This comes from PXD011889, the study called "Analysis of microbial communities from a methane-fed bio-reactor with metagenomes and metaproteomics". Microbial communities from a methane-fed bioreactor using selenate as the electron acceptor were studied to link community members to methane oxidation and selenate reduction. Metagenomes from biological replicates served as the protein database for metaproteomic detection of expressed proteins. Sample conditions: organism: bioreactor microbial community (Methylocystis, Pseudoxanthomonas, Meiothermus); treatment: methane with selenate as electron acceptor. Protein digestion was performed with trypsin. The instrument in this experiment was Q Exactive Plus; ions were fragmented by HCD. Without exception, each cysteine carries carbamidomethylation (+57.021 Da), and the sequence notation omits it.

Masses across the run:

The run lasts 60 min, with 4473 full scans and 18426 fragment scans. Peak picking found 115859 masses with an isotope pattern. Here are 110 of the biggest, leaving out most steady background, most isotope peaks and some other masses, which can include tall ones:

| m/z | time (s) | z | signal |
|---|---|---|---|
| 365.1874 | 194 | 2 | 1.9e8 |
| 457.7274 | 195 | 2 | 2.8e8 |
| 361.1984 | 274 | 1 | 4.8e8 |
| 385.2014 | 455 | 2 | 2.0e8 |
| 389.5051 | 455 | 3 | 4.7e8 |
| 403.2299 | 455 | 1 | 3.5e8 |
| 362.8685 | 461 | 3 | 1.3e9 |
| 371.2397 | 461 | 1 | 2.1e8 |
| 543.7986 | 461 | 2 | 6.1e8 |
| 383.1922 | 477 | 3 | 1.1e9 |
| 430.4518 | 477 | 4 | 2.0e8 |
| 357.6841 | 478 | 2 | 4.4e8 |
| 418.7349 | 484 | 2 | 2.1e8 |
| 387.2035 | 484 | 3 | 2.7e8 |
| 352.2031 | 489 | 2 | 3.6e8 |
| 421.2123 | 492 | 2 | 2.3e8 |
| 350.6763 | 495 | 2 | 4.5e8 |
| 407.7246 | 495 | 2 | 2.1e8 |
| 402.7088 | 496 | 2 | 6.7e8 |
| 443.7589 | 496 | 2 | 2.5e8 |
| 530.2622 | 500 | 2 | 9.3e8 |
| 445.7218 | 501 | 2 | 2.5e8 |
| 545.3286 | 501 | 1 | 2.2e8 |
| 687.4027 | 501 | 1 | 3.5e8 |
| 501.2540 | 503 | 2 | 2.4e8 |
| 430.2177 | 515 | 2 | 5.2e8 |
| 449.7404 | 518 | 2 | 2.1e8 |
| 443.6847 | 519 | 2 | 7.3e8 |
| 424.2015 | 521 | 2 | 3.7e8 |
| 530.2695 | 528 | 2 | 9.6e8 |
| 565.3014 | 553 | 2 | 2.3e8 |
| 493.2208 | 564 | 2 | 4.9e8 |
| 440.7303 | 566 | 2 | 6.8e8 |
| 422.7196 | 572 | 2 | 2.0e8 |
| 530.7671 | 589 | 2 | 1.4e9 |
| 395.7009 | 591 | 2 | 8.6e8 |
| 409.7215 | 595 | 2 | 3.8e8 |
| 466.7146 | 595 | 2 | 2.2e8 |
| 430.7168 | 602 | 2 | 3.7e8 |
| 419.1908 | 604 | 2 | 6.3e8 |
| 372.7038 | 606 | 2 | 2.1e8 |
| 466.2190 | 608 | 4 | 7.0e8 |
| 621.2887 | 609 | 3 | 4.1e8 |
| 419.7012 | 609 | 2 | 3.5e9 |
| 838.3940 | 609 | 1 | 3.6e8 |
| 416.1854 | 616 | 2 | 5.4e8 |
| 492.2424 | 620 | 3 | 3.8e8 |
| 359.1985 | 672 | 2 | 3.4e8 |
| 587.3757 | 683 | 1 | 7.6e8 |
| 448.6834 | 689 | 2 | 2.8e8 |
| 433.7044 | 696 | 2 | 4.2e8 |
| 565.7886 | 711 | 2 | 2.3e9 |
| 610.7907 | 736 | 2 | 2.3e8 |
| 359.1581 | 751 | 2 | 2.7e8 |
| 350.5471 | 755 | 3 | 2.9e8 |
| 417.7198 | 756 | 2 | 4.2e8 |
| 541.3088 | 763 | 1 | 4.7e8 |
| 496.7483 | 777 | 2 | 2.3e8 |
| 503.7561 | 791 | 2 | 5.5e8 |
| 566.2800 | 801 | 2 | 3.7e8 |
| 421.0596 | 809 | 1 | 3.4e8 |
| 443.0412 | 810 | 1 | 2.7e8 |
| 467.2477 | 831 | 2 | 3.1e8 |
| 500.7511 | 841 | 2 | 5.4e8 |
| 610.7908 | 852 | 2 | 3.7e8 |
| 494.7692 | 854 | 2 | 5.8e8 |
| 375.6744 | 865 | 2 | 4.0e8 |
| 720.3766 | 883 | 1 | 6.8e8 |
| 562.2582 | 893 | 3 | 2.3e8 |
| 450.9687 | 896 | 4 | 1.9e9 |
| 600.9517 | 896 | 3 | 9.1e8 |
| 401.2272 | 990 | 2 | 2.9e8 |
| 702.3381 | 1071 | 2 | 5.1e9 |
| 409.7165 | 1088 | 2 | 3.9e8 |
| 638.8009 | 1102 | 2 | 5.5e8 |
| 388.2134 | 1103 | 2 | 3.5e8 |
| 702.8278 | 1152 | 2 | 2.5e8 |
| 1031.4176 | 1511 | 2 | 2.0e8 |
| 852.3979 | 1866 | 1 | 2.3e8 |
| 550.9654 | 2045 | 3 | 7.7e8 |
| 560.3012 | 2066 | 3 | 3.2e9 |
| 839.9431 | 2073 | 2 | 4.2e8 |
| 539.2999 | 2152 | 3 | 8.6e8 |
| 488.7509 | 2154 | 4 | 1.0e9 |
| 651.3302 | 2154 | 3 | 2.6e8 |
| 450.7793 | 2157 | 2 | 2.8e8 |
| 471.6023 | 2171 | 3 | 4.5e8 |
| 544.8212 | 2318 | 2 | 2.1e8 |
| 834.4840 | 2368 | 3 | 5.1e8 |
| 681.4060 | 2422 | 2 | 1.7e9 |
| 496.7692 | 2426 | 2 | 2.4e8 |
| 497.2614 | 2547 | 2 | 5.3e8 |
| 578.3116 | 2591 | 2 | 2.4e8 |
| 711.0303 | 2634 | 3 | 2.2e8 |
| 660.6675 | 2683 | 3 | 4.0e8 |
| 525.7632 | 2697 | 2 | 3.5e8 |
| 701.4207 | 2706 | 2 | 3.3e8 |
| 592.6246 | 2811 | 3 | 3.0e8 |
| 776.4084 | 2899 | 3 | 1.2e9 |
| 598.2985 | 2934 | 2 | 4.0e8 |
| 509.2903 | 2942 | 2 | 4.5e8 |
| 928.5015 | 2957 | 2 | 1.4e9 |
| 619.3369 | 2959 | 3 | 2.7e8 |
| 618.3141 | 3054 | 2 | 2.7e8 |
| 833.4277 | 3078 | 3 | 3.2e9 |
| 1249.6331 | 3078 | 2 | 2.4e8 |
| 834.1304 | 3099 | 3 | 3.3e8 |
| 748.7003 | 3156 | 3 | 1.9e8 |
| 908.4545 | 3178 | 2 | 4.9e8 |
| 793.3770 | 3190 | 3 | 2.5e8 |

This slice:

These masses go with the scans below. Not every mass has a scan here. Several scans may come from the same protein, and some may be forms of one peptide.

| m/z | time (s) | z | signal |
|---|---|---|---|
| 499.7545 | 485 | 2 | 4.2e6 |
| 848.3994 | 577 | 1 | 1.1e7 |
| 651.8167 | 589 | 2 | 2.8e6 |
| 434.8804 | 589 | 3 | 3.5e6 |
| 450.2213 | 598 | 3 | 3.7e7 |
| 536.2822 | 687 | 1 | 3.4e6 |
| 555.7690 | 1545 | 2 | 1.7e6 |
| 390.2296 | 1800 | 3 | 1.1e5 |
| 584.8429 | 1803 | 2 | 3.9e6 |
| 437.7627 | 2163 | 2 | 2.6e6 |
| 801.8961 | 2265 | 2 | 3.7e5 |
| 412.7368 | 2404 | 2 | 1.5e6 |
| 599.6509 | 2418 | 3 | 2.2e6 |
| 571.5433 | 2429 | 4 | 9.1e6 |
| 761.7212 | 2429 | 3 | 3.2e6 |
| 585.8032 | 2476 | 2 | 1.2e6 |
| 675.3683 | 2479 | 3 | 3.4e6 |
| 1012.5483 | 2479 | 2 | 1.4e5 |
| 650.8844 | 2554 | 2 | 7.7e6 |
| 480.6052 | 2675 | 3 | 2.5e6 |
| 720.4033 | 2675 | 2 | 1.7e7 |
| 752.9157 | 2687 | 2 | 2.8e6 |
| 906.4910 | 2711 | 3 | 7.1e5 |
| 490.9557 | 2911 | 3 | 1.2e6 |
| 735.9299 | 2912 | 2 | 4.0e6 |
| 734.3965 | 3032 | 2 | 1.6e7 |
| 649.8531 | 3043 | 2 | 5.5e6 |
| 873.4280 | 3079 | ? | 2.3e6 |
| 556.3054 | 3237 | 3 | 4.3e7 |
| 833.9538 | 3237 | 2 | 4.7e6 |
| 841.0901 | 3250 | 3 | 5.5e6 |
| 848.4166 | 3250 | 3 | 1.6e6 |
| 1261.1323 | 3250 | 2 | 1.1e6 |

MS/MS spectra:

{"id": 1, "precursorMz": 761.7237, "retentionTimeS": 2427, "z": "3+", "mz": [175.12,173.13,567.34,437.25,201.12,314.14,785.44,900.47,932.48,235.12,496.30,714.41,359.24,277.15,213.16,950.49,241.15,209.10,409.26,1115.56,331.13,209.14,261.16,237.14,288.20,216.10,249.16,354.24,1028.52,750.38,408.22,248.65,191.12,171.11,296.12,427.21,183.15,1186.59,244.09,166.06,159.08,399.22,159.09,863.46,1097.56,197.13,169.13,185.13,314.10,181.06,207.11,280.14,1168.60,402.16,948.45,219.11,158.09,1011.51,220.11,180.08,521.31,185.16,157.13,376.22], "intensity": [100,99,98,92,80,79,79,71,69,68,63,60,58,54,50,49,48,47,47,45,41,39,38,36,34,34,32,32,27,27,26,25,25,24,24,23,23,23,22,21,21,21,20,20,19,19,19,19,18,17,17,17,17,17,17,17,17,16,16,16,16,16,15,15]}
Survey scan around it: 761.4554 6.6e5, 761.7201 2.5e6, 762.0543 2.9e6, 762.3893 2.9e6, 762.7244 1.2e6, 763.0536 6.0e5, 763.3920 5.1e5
Candidate sequences:
- SIVHPTDLSFASQDAFAHALR (99%)
From: Universal stress protein (F7D13_10070, A0ABX6EIU0, Methylocystis rosea)
Assignments: y1+ (175.12), a2+ (173.13), y5+ (567.34), b4+ (437.25), b2+ (201.12), int. PTD (314.14), y7+ (785.44), y8+ (900.47), b9-H2O+ (932.48), int. HP (235.12), y4+ (496.30), y6+ (714.41), y3+ (359.24), int. IV (213.16), b9+ (950.49), int. AH (209.10), a4+ (409.26), y10+ (1115.56), int. SQD (331.13), int. VH-CO (209.14), int. VH (237.14), y2+ (288.20), int. SQ (216.10), y9+ (1028.52), b7+ (750.38), y4++ (248.65), int. FA-CO (191.12), int. PTD-H2O (296.12), y11+ (1186.59), int. QD (244.09), int. AS (159.08), b8+ (863.46), b10+ (1097.56), int. AL (185.13), int. AHA (280.14), b11+ (1168.60), int. ASQD (402.16), int. FA (219.11), y1-NH3+ (158.09), y9-NH3+ (1011.51), int. IV-CO (185.16), int. AL-CO (157.13)

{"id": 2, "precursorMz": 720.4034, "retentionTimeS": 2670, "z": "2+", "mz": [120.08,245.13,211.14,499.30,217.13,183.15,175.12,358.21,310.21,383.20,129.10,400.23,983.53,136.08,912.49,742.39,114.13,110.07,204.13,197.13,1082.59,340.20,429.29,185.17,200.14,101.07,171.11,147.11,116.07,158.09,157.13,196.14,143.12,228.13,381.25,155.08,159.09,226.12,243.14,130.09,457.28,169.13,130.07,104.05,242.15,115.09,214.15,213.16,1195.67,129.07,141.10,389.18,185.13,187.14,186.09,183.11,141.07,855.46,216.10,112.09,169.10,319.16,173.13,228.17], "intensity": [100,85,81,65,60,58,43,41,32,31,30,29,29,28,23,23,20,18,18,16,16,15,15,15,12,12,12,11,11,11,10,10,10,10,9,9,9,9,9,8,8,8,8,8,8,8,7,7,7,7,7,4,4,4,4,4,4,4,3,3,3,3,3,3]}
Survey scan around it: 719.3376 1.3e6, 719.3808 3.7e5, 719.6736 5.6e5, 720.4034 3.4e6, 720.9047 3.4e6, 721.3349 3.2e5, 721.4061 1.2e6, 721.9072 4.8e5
Candidate sequences:
- FPLVAGLGADVPGAR (99%)
From: Tungsten-containing formylmethanofuran dehydrogenase subunit B (LMG27198_18080, A0A9W6GTM7, Methylocystis echinoides)
Assignments: imm F (120.08), b2+ (245.13), int. PL (211.14), y5+ (499.30), a2+ (217.13), int. PL-CO (183.15), y1+ (175.12), b3+ (358.21), int. PLV (310.21), y4-NH3+ (383.20), y4+ (400.23), y11+ (983.53), y10+ (912.49), y8+ (742.39), int. VP (197.13), y12+ (1082.59), b3-H2O+ (340.20), int. LV-CO (185.17), int. AG-CO (101.07), int. VA (171.11), y1-NH3+ (158.09), int. VA-CO (143.12), int. VAG (228.13), int. PLVA (381.25), int. PG (155.08), int. PGA (226.12), b4+ (457.28), int. VP-CO (169.13), int. AGL (242.15), int. LV (213.16), int. AG (129.07), y9+ (855.46), imm R-NH3 (112.09)

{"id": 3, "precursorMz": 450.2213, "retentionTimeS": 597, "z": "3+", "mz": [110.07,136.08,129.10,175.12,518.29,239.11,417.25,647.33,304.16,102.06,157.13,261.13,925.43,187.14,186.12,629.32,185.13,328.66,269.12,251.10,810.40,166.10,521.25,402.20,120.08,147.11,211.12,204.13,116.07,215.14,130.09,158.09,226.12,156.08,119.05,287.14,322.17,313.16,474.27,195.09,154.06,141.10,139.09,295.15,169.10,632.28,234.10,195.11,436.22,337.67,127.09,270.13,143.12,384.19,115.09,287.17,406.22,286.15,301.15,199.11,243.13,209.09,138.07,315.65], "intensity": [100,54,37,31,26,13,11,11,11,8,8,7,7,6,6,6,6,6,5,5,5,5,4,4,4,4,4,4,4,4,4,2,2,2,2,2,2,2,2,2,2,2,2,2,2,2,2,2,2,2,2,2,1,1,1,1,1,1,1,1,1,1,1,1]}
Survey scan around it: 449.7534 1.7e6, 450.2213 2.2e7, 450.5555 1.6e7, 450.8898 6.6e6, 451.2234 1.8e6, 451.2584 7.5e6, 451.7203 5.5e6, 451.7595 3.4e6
Candidate sequences:
- HTGKDYETIER (99%)
From: ATP-dependent Clp protease proteolytic subunit (clpP, A0A9W6GSI5, Methylocystis echinoides)
Assignments: imm H (110.07), imm Y (136.08), y1+ (175.12), y4+ (518.29), b2+ (239.11), y3+ (417.25), y5+ (647.33), y2+ (304.16), imm E (102.06), b5-H2O++ (261.13), y7+ (925.43), int. TI-CO (187.14), int. GK (186.12), y5-H2O+ (629.32), y6+ (810.40), b5-H2O+ (521.25), int. TGKD (402.20), a2+ (211.12), int. TI (215.14), y1-NH3+ (158.09), y2-NH3+ (287.14), b5++ (270.13), int. TGK (287.17), b4-H2O+ (406.22), y2-H2O+ (286.15), int. GKD (301.15), int. IE (243.13)

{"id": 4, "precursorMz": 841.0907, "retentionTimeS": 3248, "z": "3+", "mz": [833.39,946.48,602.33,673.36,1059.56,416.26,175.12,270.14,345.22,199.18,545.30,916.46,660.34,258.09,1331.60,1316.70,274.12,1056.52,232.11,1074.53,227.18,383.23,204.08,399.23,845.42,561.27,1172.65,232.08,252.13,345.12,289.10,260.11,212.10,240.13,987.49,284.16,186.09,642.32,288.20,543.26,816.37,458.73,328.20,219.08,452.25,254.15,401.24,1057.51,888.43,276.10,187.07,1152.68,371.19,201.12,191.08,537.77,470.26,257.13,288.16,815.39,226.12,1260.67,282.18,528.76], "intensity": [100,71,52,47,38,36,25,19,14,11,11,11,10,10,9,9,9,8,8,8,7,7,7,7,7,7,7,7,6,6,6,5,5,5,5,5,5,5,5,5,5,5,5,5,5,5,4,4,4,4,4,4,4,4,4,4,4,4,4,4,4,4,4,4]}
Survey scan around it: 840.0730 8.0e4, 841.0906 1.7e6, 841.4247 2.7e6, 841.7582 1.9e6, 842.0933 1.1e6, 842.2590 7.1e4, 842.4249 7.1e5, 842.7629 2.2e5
Candidate sequences:
- VSTLCVGQAASMGSLLLCAGEAGLR (99%)
From: ATP-dependent Clp protease proteolytic subunit (clpP, A0A9W6GSI5, Methylocystis echinoides)
Assignments: y8+ (833.39), y9+ (946.48), y6+ (602.33), y7+ (673.36), y10+ (1059.56), y4+ (416.26), y1+ (175.12), b3-H2O+ (270.14), y3+ (345.22), int. LL-CO (199.18), y5+ (545.30), b9+ (916.46), b6+ (660.34), b14-H2O+ (1331.60), y13+ (1316.70), int. LC (274.12), b11-H2O+ (1056.52), int. CV-CO (232.11), b11+ (1074.53), int. LL (227.18), b4-H2O+ (383.23), int. CA-CO (204.08), y4-NH3+ (399.23), b8+ (845.42), b5+ (561.27), y11+ (1172.65), int. CA (232.08), int. CAG (289.10), int. CV (260.11), b10+ (987.49), int. GQ (186.09), b6-H2O+ (642.32), y2+ (288.20), b5-H2O+ (543.26), y8-NH3+ (816.37), y3-NH3+ (328.20), int. SM (219.08), b4+ (401.24), int. SMG (276.10), int. GE (187.07), int. SL (201.12), int. SM-CO (191.08), int. GQA (257.13), b3+ (288.16), y8-H2O+ (815.39)

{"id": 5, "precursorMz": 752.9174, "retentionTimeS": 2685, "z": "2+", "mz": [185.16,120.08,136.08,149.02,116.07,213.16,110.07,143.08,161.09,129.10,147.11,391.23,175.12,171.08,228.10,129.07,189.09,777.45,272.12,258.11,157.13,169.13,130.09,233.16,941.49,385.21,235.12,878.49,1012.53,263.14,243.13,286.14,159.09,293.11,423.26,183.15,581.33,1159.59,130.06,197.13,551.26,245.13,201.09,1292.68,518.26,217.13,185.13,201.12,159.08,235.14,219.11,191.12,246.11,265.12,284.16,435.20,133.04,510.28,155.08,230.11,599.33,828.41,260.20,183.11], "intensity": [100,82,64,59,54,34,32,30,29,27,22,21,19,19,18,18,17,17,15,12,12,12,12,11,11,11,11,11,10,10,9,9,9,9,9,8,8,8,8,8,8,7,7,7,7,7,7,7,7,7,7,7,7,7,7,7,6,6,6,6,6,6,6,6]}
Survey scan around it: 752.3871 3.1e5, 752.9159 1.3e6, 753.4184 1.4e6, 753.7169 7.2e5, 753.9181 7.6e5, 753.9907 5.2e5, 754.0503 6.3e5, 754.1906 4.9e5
Candidate sequences:
- LVGDLETPVSAYLK (95%)
From: Anthranilate synthase component 1 (trpE, A0A9W6LS70, Methylocystis echinoides)
Assignments: a2+ (185.16), imm Y (136.08), b2+ (213.16), y1-H2O+ (129.10), y1+ (147.11), y7+ (777.45), int. VGD (272.12), y1-NH3+ (130.09), b4+ (385.21), y8+ (878.49), int. GDL (286.14), y3+ (423.26), y5+ (581.33), y12+ (1292.68), int. PVSAY (518.26), int. PVS (284.16), y2+ (260.20)

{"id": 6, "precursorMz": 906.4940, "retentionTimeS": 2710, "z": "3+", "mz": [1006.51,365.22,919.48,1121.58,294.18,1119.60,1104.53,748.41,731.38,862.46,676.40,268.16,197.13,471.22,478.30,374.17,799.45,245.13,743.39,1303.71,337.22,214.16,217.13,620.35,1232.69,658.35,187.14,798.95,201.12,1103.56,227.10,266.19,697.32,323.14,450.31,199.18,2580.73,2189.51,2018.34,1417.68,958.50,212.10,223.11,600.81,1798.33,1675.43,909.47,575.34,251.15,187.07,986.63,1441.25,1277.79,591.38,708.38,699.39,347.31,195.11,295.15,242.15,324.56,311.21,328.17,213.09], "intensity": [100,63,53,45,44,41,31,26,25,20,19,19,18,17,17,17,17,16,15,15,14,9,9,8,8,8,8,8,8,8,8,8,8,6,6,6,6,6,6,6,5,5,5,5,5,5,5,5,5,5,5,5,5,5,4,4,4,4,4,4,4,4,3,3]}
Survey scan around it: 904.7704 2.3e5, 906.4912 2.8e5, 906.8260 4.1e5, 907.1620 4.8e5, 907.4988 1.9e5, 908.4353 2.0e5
Candidate sequences:
- QIALHGQPFEPPVAIISGGETTVTVR (90%)
From: Glycerate kinase (EHO51_12170, A0A3G8M617, Methylocystis rosea)
Assignments: y10+ (1006.51), int. PPVA (365.22), y9+ (919.48), b10+ (1121.58), int. PPV (294.18), y11+ (1119.60), b10-NH3+ (1104.53), b7+ (748.41), b7-NH3+ (731.38), y8+ (862.46), y6+ (676.40), int. PVA (268.16), int. PV (197.13), int. PFEP (471.22), int. PPVAI (478.30), int. PFE (374.17), int. PF (245.13), b14++ (743.39), y13+ (1303.71), a2+ (214.16), int. PF-CO (217.13), b6+ (620.35), y12+ (1232.69), b12++ (658.35), y16++ (798.95), int. IS (201.12), b10-H2O+ (1103.56), int. EP (227.10), int. HGQ (323.14), b11-H2O++ (600.81), int. LH (251.15), int. GE (187.07), int. PPVAII (591.38), int. PP (195.11), b2+ (242.15)

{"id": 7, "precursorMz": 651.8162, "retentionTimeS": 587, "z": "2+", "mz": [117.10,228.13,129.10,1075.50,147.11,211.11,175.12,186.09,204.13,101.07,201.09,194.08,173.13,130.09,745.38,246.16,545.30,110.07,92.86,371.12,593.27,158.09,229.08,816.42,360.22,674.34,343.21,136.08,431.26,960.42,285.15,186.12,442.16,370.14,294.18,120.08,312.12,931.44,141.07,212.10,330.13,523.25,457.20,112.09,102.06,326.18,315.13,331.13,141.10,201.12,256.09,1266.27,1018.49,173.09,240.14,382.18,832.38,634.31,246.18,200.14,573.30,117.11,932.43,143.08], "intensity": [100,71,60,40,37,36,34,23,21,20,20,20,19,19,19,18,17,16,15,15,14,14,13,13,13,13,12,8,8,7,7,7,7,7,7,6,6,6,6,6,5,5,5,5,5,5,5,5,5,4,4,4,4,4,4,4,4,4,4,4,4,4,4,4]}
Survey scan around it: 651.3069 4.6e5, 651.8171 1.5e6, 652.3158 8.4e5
Candidate sequences:
- VQGSDAAENANVK (99%)
From: UDP-N-acetylmuramate--L-alanine ligase (murC, A0ABX6EK46, Methylocystis rosea)
Assignments: b2+ (228.13), y1-H2O+ (129.10), y11+ (1075.50), y1+ (147.11), b2-NH3+ (211.11), imm Q (101.07), y1-NH3+ (130.09), y7+ (745.38), y5+ (545.30), y12-H2O++ (593.27), y8+ (816.42), y3+ (360.22), y6+ (674.34), y4+ (431.26), b3+ (285.15), y9+ (931.44), imm E (102.06), int. AEN (315.13), int. GSDA (331.13), y10+ (1018.49), y2+ (246.18), a2+ (200.14)

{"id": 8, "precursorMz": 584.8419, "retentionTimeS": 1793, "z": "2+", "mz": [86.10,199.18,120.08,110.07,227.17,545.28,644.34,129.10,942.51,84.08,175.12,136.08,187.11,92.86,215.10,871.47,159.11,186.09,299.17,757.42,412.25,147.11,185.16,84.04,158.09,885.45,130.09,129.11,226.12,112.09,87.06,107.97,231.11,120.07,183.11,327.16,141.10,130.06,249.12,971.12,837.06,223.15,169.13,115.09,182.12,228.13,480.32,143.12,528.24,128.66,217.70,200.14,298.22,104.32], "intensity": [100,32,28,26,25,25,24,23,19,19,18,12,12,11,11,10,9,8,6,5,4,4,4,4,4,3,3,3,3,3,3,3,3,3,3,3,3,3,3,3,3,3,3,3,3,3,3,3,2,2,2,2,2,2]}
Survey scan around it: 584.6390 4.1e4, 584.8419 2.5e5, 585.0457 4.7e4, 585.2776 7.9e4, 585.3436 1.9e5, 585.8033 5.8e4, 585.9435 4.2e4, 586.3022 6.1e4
Candidate sequences:
- LLANLVGNAQR (99%)
From: histidine kinase (LMG27198_23890, A0A9W6LSD9, Methylocystis echinoides)
Assignments: imm L/I (86.10), a2+ (199.18), b2+ (227.17), y5+ (545.28), y6+ (644.34), y9+ (942.51), y1+ (175.12), y8+ (871.47), int. AN (186.09), int. LAN (299.17), y7+ (757.42), b4+ (412.25), imm Q-NH3 (84.04), y1-NH3+ (158.09), imm R (129.11), imm R-NH3 (112.09), imm N (87.06), int. NL (228.13), int. NL-CO (200.14), b3+ (298.22)

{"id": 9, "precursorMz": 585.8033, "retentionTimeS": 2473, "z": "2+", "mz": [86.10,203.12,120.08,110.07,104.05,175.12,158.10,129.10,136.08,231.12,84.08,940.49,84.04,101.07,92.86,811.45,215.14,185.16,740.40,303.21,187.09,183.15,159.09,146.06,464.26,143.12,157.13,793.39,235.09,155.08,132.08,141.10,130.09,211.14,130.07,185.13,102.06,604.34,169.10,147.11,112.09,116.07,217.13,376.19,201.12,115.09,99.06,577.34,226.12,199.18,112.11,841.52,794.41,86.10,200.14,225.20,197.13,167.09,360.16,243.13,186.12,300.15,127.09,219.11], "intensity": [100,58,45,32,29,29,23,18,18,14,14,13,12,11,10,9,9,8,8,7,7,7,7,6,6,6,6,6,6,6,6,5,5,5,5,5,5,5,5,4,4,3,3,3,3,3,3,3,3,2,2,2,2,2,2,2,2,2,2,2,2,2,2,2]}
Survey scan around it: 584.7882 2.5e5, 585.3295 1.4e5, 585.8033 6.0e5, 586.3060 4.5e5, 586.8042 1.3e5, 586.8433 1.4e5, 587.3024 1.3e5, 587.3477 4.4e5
Candidate sequences:
- MVEAYLAFAR (99%)
From: histidine kinase (LMG27198_23890, A0A9W6LSD9, Methylocystis echinoides)
Assignments: imm L/I (86.10), a2+ (203.12), imm F (120.08), imm M (104.05), y1+ (175.12), imm Y (136.08), b2+ (231.12), y8+ (940.49), imm E-H2O (84.04), y7+ (811.45), y6+ (740.40), y4+ (464.26), int. LA-CO (157.13), int. LA (185.13), imm E (102.06), imm R-NH3 (112.09), y3-NH3+ (376.19), y5+ (577.34), y7-NH3+ (794.41), b3+ (360.16), int. VEA (300.15), int. AF (219.11)

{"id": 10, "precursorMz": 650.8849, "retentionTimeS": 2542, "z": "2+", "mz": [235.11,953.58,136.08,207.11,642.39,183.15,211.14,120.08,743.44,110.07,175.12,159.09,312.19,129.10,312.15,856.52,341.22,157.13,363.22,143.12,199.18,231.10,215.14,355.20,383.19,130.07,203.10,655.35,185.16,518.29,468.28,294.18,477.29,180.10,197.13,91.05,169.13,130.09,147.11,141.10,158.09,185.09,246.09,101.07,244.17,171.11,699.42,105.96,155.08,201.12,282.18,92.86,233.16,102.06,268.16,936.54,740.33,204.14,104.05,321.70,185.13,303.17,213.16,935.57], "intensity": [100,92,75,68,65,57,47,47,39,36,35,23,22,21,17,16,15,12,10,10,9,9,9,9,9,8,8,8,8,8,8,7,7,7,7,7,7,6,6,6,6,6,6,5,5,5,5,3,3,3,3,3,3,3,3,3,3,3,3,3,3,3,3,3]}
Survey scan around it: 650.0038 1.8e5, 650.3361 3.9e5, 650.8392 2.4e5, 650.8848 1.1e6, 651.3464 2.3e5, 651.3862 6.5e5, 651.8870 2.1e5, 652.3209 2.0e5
Candidate sequences: none found

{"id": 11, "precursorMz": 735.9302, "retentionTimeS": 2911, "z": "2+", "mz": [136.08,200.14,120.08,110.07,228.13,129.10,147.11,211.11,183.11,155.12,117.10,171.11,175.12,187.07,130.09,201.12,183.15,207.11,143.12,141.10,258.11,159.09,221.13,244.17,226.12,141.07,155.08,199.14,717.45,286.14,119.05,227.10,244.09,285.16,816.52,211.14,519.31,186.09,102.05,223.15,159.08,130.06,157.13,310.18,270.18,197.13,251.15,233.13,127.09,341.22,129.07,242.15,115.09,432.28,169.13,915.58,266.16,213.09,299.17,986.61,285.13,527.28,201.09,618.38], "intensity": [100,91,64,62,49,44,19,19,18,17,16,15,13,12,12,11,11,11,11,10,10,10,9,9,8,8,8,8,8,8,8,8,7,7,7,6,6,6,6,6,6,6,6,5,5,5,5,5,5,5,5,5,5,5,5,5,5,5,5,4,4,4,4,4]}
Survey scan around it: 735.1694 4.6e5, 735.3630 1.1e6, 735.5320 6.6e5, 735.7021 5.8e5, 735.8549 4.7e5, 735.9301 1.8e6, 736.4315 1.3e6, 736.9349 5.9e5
Candidate sequences:
- NLGEAAVVVVSTAIK (99%)
From: UDP-N-acetylmuramate--L-alanine ligase (murC, A0ABX6EK46, Methylocystis rosea)
Assignments: a2+ (200.14), b2+ (228.13), y1-H2O+ (129.10), y1+ (147.11), b2-NH3+ (211.11), y1-NH3+ (130.09), int. GEA (258.11), y7+ (717.45), b3+ (285.16), y8+ (816.52), y5+ (519.31), imm E (102.05), int. AVV (270.18), int. AAVV (341.22), int. AAV (242.15), y4+ (432.28), y9+ (915.58), y10+ (986.61), y6+ (618.38)

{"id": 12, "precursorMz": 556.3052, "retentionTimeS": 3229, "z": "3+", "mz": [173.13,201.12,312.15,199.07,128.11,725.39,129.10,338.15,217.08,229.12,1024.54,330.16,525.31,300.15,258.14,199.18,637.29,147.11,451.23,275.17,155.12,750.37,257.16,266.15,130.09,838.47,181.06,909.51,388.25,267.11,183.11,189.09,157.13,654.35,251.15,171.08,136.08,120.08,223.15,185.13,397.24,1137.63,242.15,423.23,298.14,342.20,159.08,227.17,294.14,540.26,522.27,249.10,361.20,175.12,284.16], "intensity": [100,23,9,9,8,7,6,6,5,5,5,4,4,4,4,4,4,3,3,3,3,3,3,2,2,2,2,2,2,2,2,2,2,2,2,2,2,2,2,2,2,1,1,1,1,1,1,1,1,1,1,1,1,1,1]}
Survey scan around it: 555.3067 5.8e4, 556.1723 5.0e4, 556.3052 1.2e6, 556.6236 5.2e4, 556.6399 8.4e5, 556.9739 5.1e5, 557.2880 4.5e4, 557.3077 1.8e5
Candidate sequences:
- TVESLIDAIAEHIQK (99%)
From: Carrier domain-containing protein (LMG27198_08580, A0A9W6LQY8, Methylocystis echinoides)
Assignments: a2+ (173.13), b2+ (201.12), b3-H2O+ (312.15), int. ES-H2O (199.07), y6+ (725.39), y1-H2O+ (129.10), int. AEH (338.15), int. ES (217.08), int. VE (229.12), y9+ (1024.54), b3+ (330.16), y4+ (525.31), int. IDA (300.15), y2-NH3+ (258.14), int. LI-CO (199.18), y1+ (147.11), int. IAEH (451.23), y2+ (275.17), y2-H2O+ (257.16), y1-NH3+ (130.09), y7+ (838.47), y8+ (909.51), y3+ (388.25), int. EH (267.11), b2-H2O+ (183.11), int. ES-CO (189.09), int. AI-CO (157.13), y5+ (654.35), int. HI (251.15), int. HI-CO (223.15), int. AI (185.13), y10+ (1137.63), int. IQ (242.15), int. LID (342.20), int. LI (227.17), int. EH-H2O (249.10)

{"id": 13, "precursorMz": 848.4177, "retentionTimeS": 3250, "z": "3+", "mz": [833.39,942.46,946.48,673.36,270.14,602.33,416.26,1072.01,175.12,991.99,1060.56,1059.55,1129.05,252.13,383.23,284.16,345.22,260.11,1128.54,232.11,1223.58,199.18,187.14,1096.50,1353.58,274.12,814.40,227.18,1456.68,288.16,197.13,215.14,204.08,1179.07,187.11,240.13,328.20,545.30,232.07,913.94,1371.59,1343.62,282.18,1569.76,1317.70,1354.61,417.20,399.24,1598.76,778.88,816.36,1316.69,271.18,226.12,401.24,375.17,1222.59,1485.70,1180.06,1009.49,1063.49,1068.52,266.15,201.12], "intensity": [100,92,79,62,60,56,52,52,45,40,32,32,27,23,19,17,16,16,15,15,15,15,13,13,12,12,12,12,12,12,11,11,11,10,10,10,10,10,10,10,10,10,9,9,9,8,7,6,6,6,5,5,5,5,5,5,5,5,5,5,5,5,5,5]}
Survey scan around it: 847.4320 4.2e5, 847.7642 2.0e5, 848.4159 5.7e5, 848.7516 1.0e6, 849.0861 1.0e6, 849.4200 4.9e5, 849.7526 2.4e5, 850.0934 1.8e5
Candidate sequences: not identified

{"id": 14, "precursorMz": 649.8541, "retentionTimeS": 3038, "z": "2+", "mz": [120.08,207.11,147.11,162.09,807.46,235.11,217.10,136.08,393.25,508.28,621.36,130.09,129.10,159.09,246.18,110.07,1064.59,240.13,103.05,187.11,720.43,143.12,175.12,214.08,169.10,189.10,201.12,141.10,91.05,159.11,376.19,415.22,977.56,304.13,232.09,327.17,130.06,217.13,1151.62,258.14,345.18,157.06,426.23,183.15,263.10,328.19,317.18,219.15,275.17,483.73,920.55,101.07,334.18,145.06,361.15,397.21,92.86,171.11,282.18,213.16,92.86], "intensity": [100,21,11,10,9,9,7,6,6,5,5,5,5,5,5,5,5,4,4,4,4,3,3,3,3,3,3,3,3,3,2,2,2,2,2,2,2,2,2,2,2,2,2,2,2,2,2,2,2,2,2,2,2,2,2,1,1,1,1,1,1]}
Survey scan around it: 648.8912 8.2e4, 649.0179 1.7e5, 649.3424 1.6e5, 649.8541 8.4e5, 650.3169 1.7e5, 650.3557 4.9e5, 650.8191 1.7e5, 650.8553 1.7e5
Candidate sequences:
- FSSGLSVLDFVK (99%)
From: a variant or close relative of Histidinol dehydrogenase (hisD, A0A9W6GTL7, Methylocystis echinoides)
Assignments: imm F (120.08), a2+ (207.11), y1+ (147.11), y7+ (807.46), b2+ (235.11), b2-H2O+ (217.10), y3+ (393.25), y4+ (508.28), y5+ (621.36), y1-NH3+ (130.09), y1-H2O+ (129.10), y2+ (246.18), y10+ (1064.59), int. SGL-H2O (240.13), int. SV (187.11), y6+ (720.43), int. GL-CO (143.12), int. SSG-H2O (214.08), int. SV-H2O (169.10), int. LS (201.12), int. SV-CO (159.11), int. LDF (376.19), int. SVLD (415.22), y9+ (977.56), b3-H2O+ (304.13), int. SSG (232.09), y11+ (1151.62), int. SGL (258.14), int. SSGL (345.18), int. DF (263.10), int. VLD (328.19), y8+ (920.55), int. SG (145.06), b4-H2O+ (361.15), int. GL (171.11), int. VL (213.16)

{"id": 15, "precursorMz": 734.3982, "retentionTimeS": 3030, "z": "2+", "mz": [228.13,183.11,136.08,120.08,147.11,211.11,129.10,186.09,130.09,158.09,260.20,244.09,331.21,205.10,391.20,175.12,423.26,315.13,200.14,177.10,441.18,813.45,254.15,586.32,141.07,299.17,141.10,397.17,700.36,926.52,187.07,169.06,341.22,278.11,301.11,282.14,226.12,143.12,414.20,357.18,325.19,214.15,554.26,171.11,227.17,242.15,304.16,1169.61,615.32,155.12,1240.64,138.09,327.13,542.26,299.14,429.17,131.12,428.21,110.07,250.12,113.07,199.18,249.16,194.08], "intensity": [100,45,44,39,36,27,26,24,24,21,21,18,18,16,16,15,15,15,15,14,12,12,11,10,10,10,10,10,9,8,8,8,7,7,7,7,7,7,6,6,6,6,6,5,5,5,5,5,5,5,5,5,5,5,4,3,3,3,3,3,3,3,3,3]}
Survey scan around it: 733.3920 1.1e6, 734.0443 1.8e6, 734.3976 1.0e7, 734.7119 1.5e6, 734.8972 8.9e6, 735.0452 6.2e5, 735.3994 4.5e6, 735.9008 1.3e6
Candidate sequences:
- LNADQILNYYIK (75%)
Assignments: b2+ (228.13), imm Y (136.08), y1+ (147.11), b2-NH3+ (211.11), y1-H2O+ (129.10), int. NA (186.09), y1-NH3+ (130.09), int. NA-CO (158.09), y2+ (260.20), int. DQ (244.09), int. LNY (391.20), y3+ (423.26), int. ADQ (315.13), a2+ (200.14), int. NYY (441.18), y6+ (813.45), y4+ (586.32), b3+ (299.17), b4-NH3+ (397.17), y5+ (700.36), int. AD (187.07), int. ILN (341.22), int. NY (278.11), int. NAD (301.11), b3-NH3+ (282.14), b4+ (414.20), int. DQI (357.18), int. QI-CO (214.15), int. LNYY (554.26), int. IL (227.17), int. QI (242.15), y9+ (1169.61), int. YY (327.13), b5+ (542.26), int. YY-CO (299.14), int. NADQ (429.17), int. ADQI (428.21), int. NY-CO (250.12), int. IL-CO (199.18)

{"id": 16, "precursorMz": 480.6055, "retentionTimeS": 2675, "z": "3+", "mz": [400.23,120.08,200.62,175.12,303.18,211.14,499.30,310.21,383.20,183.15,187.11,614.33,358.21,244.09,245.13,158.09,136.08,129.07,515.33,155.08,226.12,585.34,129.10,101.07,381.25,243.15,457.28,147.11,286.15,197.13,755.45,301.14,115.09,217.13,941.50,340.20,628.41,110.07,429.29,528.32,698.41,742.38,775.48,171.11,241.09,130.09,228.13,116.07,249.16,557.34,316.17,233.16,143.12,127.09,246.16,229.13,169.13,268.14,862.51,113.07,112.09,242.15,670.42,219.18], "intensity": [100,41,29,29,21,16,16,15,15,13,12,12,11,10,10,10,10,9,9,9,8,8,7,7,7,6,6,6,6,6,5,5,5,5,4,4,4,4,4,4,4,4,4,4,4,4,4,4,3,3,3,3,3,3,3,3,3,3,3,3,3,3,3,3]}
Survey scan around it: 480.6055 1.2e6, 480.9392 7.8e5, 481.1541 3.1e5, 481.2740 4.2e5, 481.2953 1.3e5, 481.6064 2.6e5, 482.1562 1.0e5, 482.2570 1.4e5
Same neutral mass as scan 2, in a different charge state and at about the same time. Shared peaks include that scan's b2+, b3+, b4+, y1+, y4+, y5+ and y8+.
Candidate sequences:
- FPLVAGLGADVPGAR (99%)
From: Tungsten-containing formylmethanofuran dehydrogenase subunit B (LMG27198_18080, A0A9W6GTM7, Methylocystis echinoides)
Assignments: y4+ (400.23), imm F (120.08), y4++ (200.62), y1+ (175.12), y3+ (303.18), int. PL (211.14), y5+ (499.30), int. PLV (310.21), y4-NH3+ (383.20), int. PL-CO (183.15), y6+ (614.33), b3+ (358.21), int. GAD (244.09), b2+ (245.13), y1-NH3+ (158.09), int. AG (129.07), int. PG (155.08), int. PGA (226.12), b6+ (585.34), int. AG-CO (101.07), int. PLVA (381.25), b4+ (457.28), y3-NH3+ (286.15), int. VP (197.13), b8+ (755.45), a2+ (217.13), b10+ (941.50), b3-H2O+ (340.20), a4+ (429.29), b5+ (528.32), y8+ (742.38), int. VA (171.11), int. VAG (228.13), a6+ (557.34), int. VA-CO (143.12), int. PG-CO (127.09), y2+ (246.16), y2-NH3+ (229.13), int. VP-CO (169.13), imm R-NH3 (112.09), int. AGL (242.15)

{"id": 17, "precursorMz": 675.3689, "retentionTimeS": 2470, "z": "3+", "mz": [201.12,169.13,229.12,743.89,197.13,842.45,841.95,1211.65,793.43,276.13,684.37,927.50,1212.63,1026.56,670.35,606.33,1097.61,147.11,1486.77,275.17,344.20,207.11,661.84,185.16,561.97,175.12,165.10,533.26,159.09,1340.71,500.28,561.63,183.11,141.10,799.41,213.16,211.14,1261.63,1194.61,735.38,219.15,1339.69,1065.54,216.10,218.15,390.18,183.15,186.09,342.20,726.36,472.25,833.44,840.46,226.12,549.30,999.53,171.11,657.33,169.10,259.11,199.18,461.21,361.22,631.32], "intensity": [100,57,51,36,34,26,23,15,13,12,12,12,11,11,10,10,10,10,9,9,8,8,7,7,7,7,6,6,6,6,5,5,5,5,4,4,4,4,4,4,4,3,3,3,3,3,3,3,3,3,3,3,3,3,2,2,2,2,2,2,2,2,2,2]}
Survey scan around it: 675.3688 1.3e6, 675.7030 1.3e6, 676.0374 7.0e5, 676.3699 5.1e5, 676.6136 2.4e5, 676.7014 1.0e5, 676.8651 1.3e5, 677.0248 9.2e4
Candidate sequences:
- DLLPVFQNAVGRPSGVAGAR (90%)
From: Extracellular solute-binding protein (Mrub_2090, D3PTR1, Meiothermus ruber)
Assignments: a2+ (201.12), int. PV-CO (169.13), b2+ (229.12), y15++ (743.89), int. PV (197.13), y17++ isotope (842.45), y17++ (841.95), y13+ (1211.65), y16++ (793.43), int. FQ (276.13), b8+ (927.50), y11+ (1026.56), y14++ (670.35), y13++ (606.33), b10+ (1097.61), y15+ (1486.77), int. PVF (344.20), y14-NH3++ (661.84), y17+++ isotope (561.97), y1+ (175.12), y17+++ (561.63), int. LP (211.14), y13-NH3+ (1194.61), y15-NH3++ (735.38), y14+ (1339.69), int. FQN (390.18), int. LP-CO (183.15), int. NA (186.09), b3+ (342.20), int. PVFQ (472.25), y17-NH3++ (833.44), y12++ (549.30), int. AV (171.11), int. PVFQNA (657.33), int. FQNA (461.21)

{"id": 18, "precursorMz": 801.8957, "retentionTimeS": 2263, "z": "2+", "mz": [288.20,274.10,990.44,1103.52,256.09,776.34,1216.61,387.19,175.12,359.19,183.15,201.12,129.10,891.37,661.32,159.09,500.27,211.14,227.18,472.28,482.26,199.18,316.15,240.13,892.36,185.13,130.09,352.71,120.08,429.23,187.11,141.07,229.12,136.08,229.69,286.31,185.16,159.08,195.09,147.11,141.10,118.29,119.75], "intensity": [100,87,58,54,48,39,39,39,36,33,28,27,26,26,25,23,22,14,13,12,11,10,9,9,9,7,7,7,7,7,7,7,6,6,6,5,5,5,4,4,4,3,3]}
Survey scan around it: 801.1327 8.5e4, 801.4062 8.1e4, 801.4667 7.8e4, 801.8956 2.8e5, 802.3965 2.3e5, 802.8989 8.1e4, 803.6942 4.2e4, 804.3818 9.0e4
Candidate sequences:
- ASDILIVDDEEDIR (99%)
From: Sigma-54-dependent Fis family transcriptional regulator (F7D13_00665, A0ABX6ED90, Methylocystis rosea)
Assignments: y2+ (288.20), b3+ (274.10), y8+ (990.44), y9+ (1103.52), b3-H2O+ (256.09), y6+ (776.34), y10+ (1216.61), b4+ (387.19), y1+ (175.12), a4+ (359.19), int. DI-CO (201.12), y7+ (891.37), y5+ (661.32), b5+ (500.27), int. IL (227.18), a5+ (472.28), b5-H2O+ (482.26), int. IL-CO (199.18), int. SDI (316.15), int. SDIL (429.23), b2-H2O+ (141.07), int. DI (229.12), b2+ (159.08)

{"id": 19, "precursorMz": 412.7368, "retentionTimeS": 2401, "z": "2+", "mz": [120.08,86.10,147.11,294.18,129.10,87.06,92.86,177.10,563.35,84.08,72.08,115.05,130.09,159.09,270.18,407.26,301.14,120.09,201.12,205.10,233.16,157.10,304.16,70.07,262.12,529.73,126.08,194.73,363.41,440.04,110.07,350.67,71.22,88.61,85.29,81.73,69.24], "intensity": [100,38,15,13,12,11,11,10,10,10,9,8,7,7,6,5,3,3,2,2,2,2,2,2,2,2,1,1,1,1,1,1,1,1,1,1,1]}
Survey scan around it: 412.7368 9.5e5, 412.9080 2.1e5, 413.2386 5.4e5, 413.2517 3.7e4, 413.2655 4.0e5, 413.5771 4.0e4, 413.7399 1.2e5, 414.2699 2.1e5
Candidate sequences:
- GGFGVLFK (95%)
From: Ferredoxin-like protein (fixX, A0A9W6GW37, Methylocystis echinoides)
Assignments: imm F (120.08), imm L/I (86.10), y1+ (147.11), y2+ (294.18), y1-H2O+ (129.10), a2+ (87.06), int. GF-CO (177.10), y5+ (563.35), imm K-NH3 (84.08), imm V (72.08), b2+ (115.05), y1-NH3+ (130.09), int. GVL (270.18), y3+ (407.26), int. GF (205.10), int. GV (157.10), int. FGV (304.16), b3+ (262.12)

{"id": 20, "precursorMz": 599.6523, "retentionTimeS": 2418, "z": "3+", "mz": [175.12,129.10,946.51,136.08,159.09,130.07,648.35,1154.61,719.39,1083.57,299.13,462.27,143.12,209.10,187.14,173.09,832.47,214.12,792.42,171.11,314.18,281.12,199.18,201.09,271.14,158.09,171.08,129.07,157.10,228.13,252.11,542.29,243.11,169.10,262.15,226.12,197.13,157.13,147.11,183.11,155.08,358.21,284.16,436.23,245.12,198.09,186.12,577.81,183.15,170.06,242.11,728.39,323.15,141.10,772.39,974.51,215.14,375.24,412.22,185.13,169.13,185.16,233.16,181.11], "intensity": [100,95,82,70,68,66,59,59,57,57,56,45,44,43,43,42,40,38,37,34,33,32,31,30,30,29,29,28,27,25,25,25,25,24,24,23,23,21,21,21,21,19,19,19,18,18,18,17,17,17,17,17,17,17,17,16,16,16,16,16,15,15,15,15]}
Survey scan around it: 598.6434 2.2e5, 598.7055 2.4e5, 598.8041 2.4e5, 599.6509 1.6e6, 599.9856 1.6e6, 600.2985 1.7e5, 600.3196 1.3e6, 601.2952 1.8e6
Candidate sequences:
- GGVGASTLAHNLAWSISR (99%)
From: Pilus assembly protein (ctpF, A0A9W6GVK3, Methylocystis echinoides)
Assignments: y1+ (175.12), int. GV-CO (129.10), y8+ (946.51), imm W (159.09), y5+ (648.35), y10+ (1154.61), y6+ (719.39), y9+ (1083.57), y4+ (462.27), int. AH (209.10), int. TL-CO (187.14), y7+ (832.47), b3+ (214.12), y15++ (792.42), b4+ (271.14), y1-NH3+ (158.09), int. GA (129.07), int. GV (157.10), int. NL (228.13), int. HN (252.11), y9++ (542.29), y2+ (262.15), int. TL-H2O (197.13), int. LA-CO (157.13), y3-NH3+ (358.21), int. LAHN (436.23), y2-NH3+ (245.12), a3+ (186.12), y10++ (577.81), y13++ (728.39), int. AHN (323.15), int. TL (215.14), y3+ (375.24), int. LA (185.13), int. AH-CO (181.11)

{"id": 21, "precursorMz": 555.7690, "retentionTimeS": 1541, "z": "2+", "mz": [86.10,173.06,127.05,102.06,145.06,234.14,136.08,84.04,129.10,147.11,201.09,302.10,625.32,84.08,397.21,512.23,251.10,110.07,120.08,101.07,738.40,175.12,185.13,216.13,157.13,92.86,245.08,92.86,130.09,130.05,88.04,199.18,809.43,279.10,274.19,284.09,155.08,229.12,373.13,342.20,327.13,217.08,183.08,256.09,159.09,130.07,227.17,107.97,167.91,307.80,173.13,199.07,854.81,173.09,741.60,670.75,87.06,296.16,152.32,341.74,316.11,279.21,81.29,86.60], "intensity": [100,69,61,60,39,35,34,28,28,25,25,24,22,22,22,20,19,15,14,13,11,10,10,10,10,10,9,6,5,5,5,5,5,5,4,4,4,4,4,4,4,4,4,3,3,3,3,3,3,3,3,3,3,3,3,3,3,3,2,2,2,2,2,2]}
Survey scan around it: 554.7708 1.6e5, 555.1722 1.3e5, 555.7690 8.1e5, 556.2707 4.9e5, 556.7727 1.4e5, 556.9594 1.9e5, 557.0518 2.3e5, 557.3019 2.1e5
Candidate sequences:
- GDEALIDYSK (99%)
From: Histidinol dehydrogenase (hisD, A0A9W6GTL7, Methylocystis echinoides)
Assignments: imm L/I (86.10), b2+ (173.06), imm E (102.06), a2+ (145.06), y2+ (234.14), imm Y (136.08), imm E-H2O (84.04), y1-H2O+ (129.10), y1+ (147.11), int. EA (201.09), b3+ (302.10), y5+ (625.32), imm K-NH3 (84.08), y3+ (397.21), y4+ (512.23), int. YS (251.10), y6+ (738.40), int. AL (185.13), y2-H2O+ (216.13), int. AL-CO (157.13), int. DE (245.08), y1-NH3+ (130.09), imm D (88.04), int. LI-CO (199.18), int. DY (279.10), b3-H2O+ (284.09), int. ID (229.12), b4+ (373.13), int. LID (342.20), int. DE-CO (217.08), int. EA-H2O (183.08), int. LI (227.17), int. EA-CO (173.09), int. DEA (316.11)

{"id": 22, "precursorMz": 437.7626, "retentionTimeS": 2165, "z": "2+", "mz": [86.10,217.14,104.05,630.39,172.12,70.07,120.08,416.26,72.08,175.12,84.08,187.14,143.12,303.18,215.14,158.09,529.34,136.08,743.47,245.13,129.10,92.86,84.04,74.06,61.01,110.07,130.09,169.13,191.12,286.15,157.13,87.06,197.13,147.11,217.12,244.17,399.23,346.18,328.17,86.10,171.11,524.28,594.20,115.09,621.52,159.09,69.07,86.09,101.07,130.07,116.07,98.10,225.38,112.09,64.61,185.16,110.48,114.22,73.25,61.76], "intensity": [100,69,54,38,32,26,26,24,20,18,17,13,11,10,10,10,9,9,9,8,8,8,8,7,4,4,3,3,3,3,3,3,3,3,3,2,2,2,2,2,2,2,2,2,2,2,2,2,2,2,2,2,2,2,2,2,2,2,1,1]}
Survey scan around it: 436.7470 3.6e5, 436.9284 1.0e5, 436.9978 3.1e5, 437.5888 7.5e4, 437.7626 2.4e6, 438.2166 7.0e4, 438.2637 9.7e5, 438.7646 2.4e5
Candidate sequences:
- MLTLQLR (65%)
- MLTLLQR (10%)
From: HTH hxlR-type domain-containing protein (LMG27198_44840, A0A9W6GYU2, Methylocystis echinoides), if the peptide is right
Assignments, taking the likeliest candidate: imm L/I (86.10), a2+ (217.14), imm M (104.05), y5+ (630.39), y3+ (416.26), y1+ (175.12), int. LT-CO (187.14), int. LT (215.14), y1-NH3+ (158.09), y4+ (529.34), y6+ (743.47), b2+ (245.13), imm Q-NH3 (84.04), imm T (74.06), int. LT-H2O (197.13), y3-NH3+ (399.23), b3+ (346.18), b3-H2O+ (328.17), imm Q (101.07), imm R-NH3 (112.09)

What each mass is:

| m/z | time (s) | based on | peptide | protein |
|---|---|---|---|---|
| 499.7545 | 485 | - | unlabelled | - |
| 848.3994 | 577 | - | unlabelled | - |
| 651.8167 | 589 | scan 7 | VQGSDAAENANVK | murC |
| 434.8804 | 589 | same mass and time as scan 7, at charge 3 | VQGSDAAENANVK | murC |
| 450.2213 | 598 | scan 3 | HTGKDYETIER | clpP |
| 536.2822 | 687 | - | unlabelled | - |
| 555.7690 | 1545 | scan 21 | GDEALIDYSK | hisD |
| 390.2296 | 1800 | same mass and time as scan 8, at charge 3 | LLANLVGNAQR | histidine kinase (A0A9W6LSD9) |
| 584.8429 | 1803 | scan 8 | LLANLVGNAQR | histidine kinase (A0A9W6LSD9) |
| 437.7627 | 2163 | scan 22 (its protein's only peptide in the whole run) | MLTLQLR (uncertain) | HTH hxlR-type domain-containing protein (A0A9W6GYU2), if the peptide is right (rests on one peptide) |
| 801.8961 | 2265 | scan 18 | ASDILIVDDEEDIR | Sigma-54-dependent Fis family transcriptional regulator (A0ABX6ED90) |
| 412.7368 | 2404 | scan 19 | GGFGVLFK | fixX |
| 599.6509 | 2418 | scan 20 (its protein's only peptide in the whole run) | GGVGASTLAHNLAWSISR | ctpF (rests on one peptide) |
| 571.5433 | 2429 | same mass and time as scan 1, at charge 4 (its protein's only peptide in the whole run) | SIVHPTDLSFASQDAFAHALR | Universal stress protein (A0ABX6EIU0) (rests on one peptide) |
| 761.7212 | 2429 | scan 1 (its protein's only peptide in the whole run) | SIVHPTDLSFASQDAFAHALR | Universal stress protein (A0ABX6EIU0) (rests on one peptide) |
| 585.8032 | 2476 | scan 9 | MVEAYLAFAR | histidine kinase (A0A9W6LSD9) |
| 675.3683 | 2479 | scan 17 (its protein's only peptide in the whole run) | DLLPVFQNAVGRPSGVAGAR | Extracellular solute-binding protein (D3PTR1) (rests on one peptide) |
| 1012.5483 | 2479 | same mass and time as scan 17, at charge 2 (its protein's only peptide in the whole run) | DLLPVFQNAVGRPSGVAGAR | Extracellular solute-binding protein (D3PTR1) (rests on one peptide) |
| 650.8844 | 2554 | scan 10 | unlabelled | - |
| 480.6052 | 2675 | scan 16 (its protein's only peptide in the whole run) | FPLVAGLGADVPGAR | Tungsten-containing formylmethanofuran dehydrogenase subunit B (A0A9W6GTM7) (rests on one peptide) |
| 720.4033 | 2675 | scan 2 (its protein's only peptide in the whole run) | FPLVAGLGADVPGAR | Tungsten-containing formylmethanofuran dehydrogenase subunit B (A0A9W6GTM7) (rests on one peptide) |
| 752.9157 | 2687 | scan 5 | LVGDLETPVSAYLK | trpE |
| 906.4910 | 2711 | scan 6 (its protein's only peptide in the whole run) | QIALHGQPFEPPVAIISGGETTVTVR | Glycerate kinase (A0A3G8M617) (rests on one peptide) |
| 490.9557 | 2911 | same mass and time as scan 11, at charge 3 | NLGEAAVVVVSTAIK | murC |
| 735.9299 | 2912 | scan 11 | NLGEAAVVVVSTAIK | murC |
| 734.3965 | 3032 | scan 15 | LNADQILNYYIK (uncertain) | - |
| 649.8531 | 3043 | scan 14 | FSSGLSVLDFVK | a variant or close relative of hisD |
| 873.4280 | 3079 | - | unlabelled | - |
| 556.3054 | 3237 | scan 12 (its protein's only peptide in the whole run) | TVESLIDAIAEHIQK | Carrier domain-containing protein (A0A9W6LQY8) (rests on one peptide) |
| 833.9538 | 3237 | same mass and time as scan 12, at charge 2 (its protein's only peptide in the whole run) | TVESLIDAIAEHIQK | Carrier domain-containing protein (A0A9W6LQY8) (rests on one peptide) |
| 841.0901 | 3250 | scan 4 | VSTLCVGQAASMGSLLLCAGEAGLR | clpP |
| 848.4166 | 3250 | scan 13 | unlabelled | - |
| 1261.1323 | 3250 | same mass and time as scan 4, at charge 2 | VSTLCVGQAASMGSLLLCAGEAGLR | clpP |

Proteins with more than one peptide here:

- Scans 3 and 4: 2 peptides of ATP-dependent Clp protease proteolytic subunit (clpP, A0A9W6GSI5, Methylocystis echinoides). These scans cover residues 97-121 and 166-176 of its 211 residues.
- Scans 7 and 11: 2 peptides of UDP-N-acetylmuramate--L-alanine ligase (murC, A0ABX6EK46, Methylocystis rosea). These scans cover residues 34-46 and 63-77 of its 468 residues.
- Scans 8 and 9: 2 peptides of histidine kinase (LMG27198_23890, A0A9W6LSD9, Methylocystis echinoides). These scans cover residues 298-307 and 357-367 of its 456 residues.
- Scans 14 and 21: 2 peptides of Histidinol dehydrogenase (hisD, A0A9W6GTL7, Methylocystis echinoides) or of its close relatives.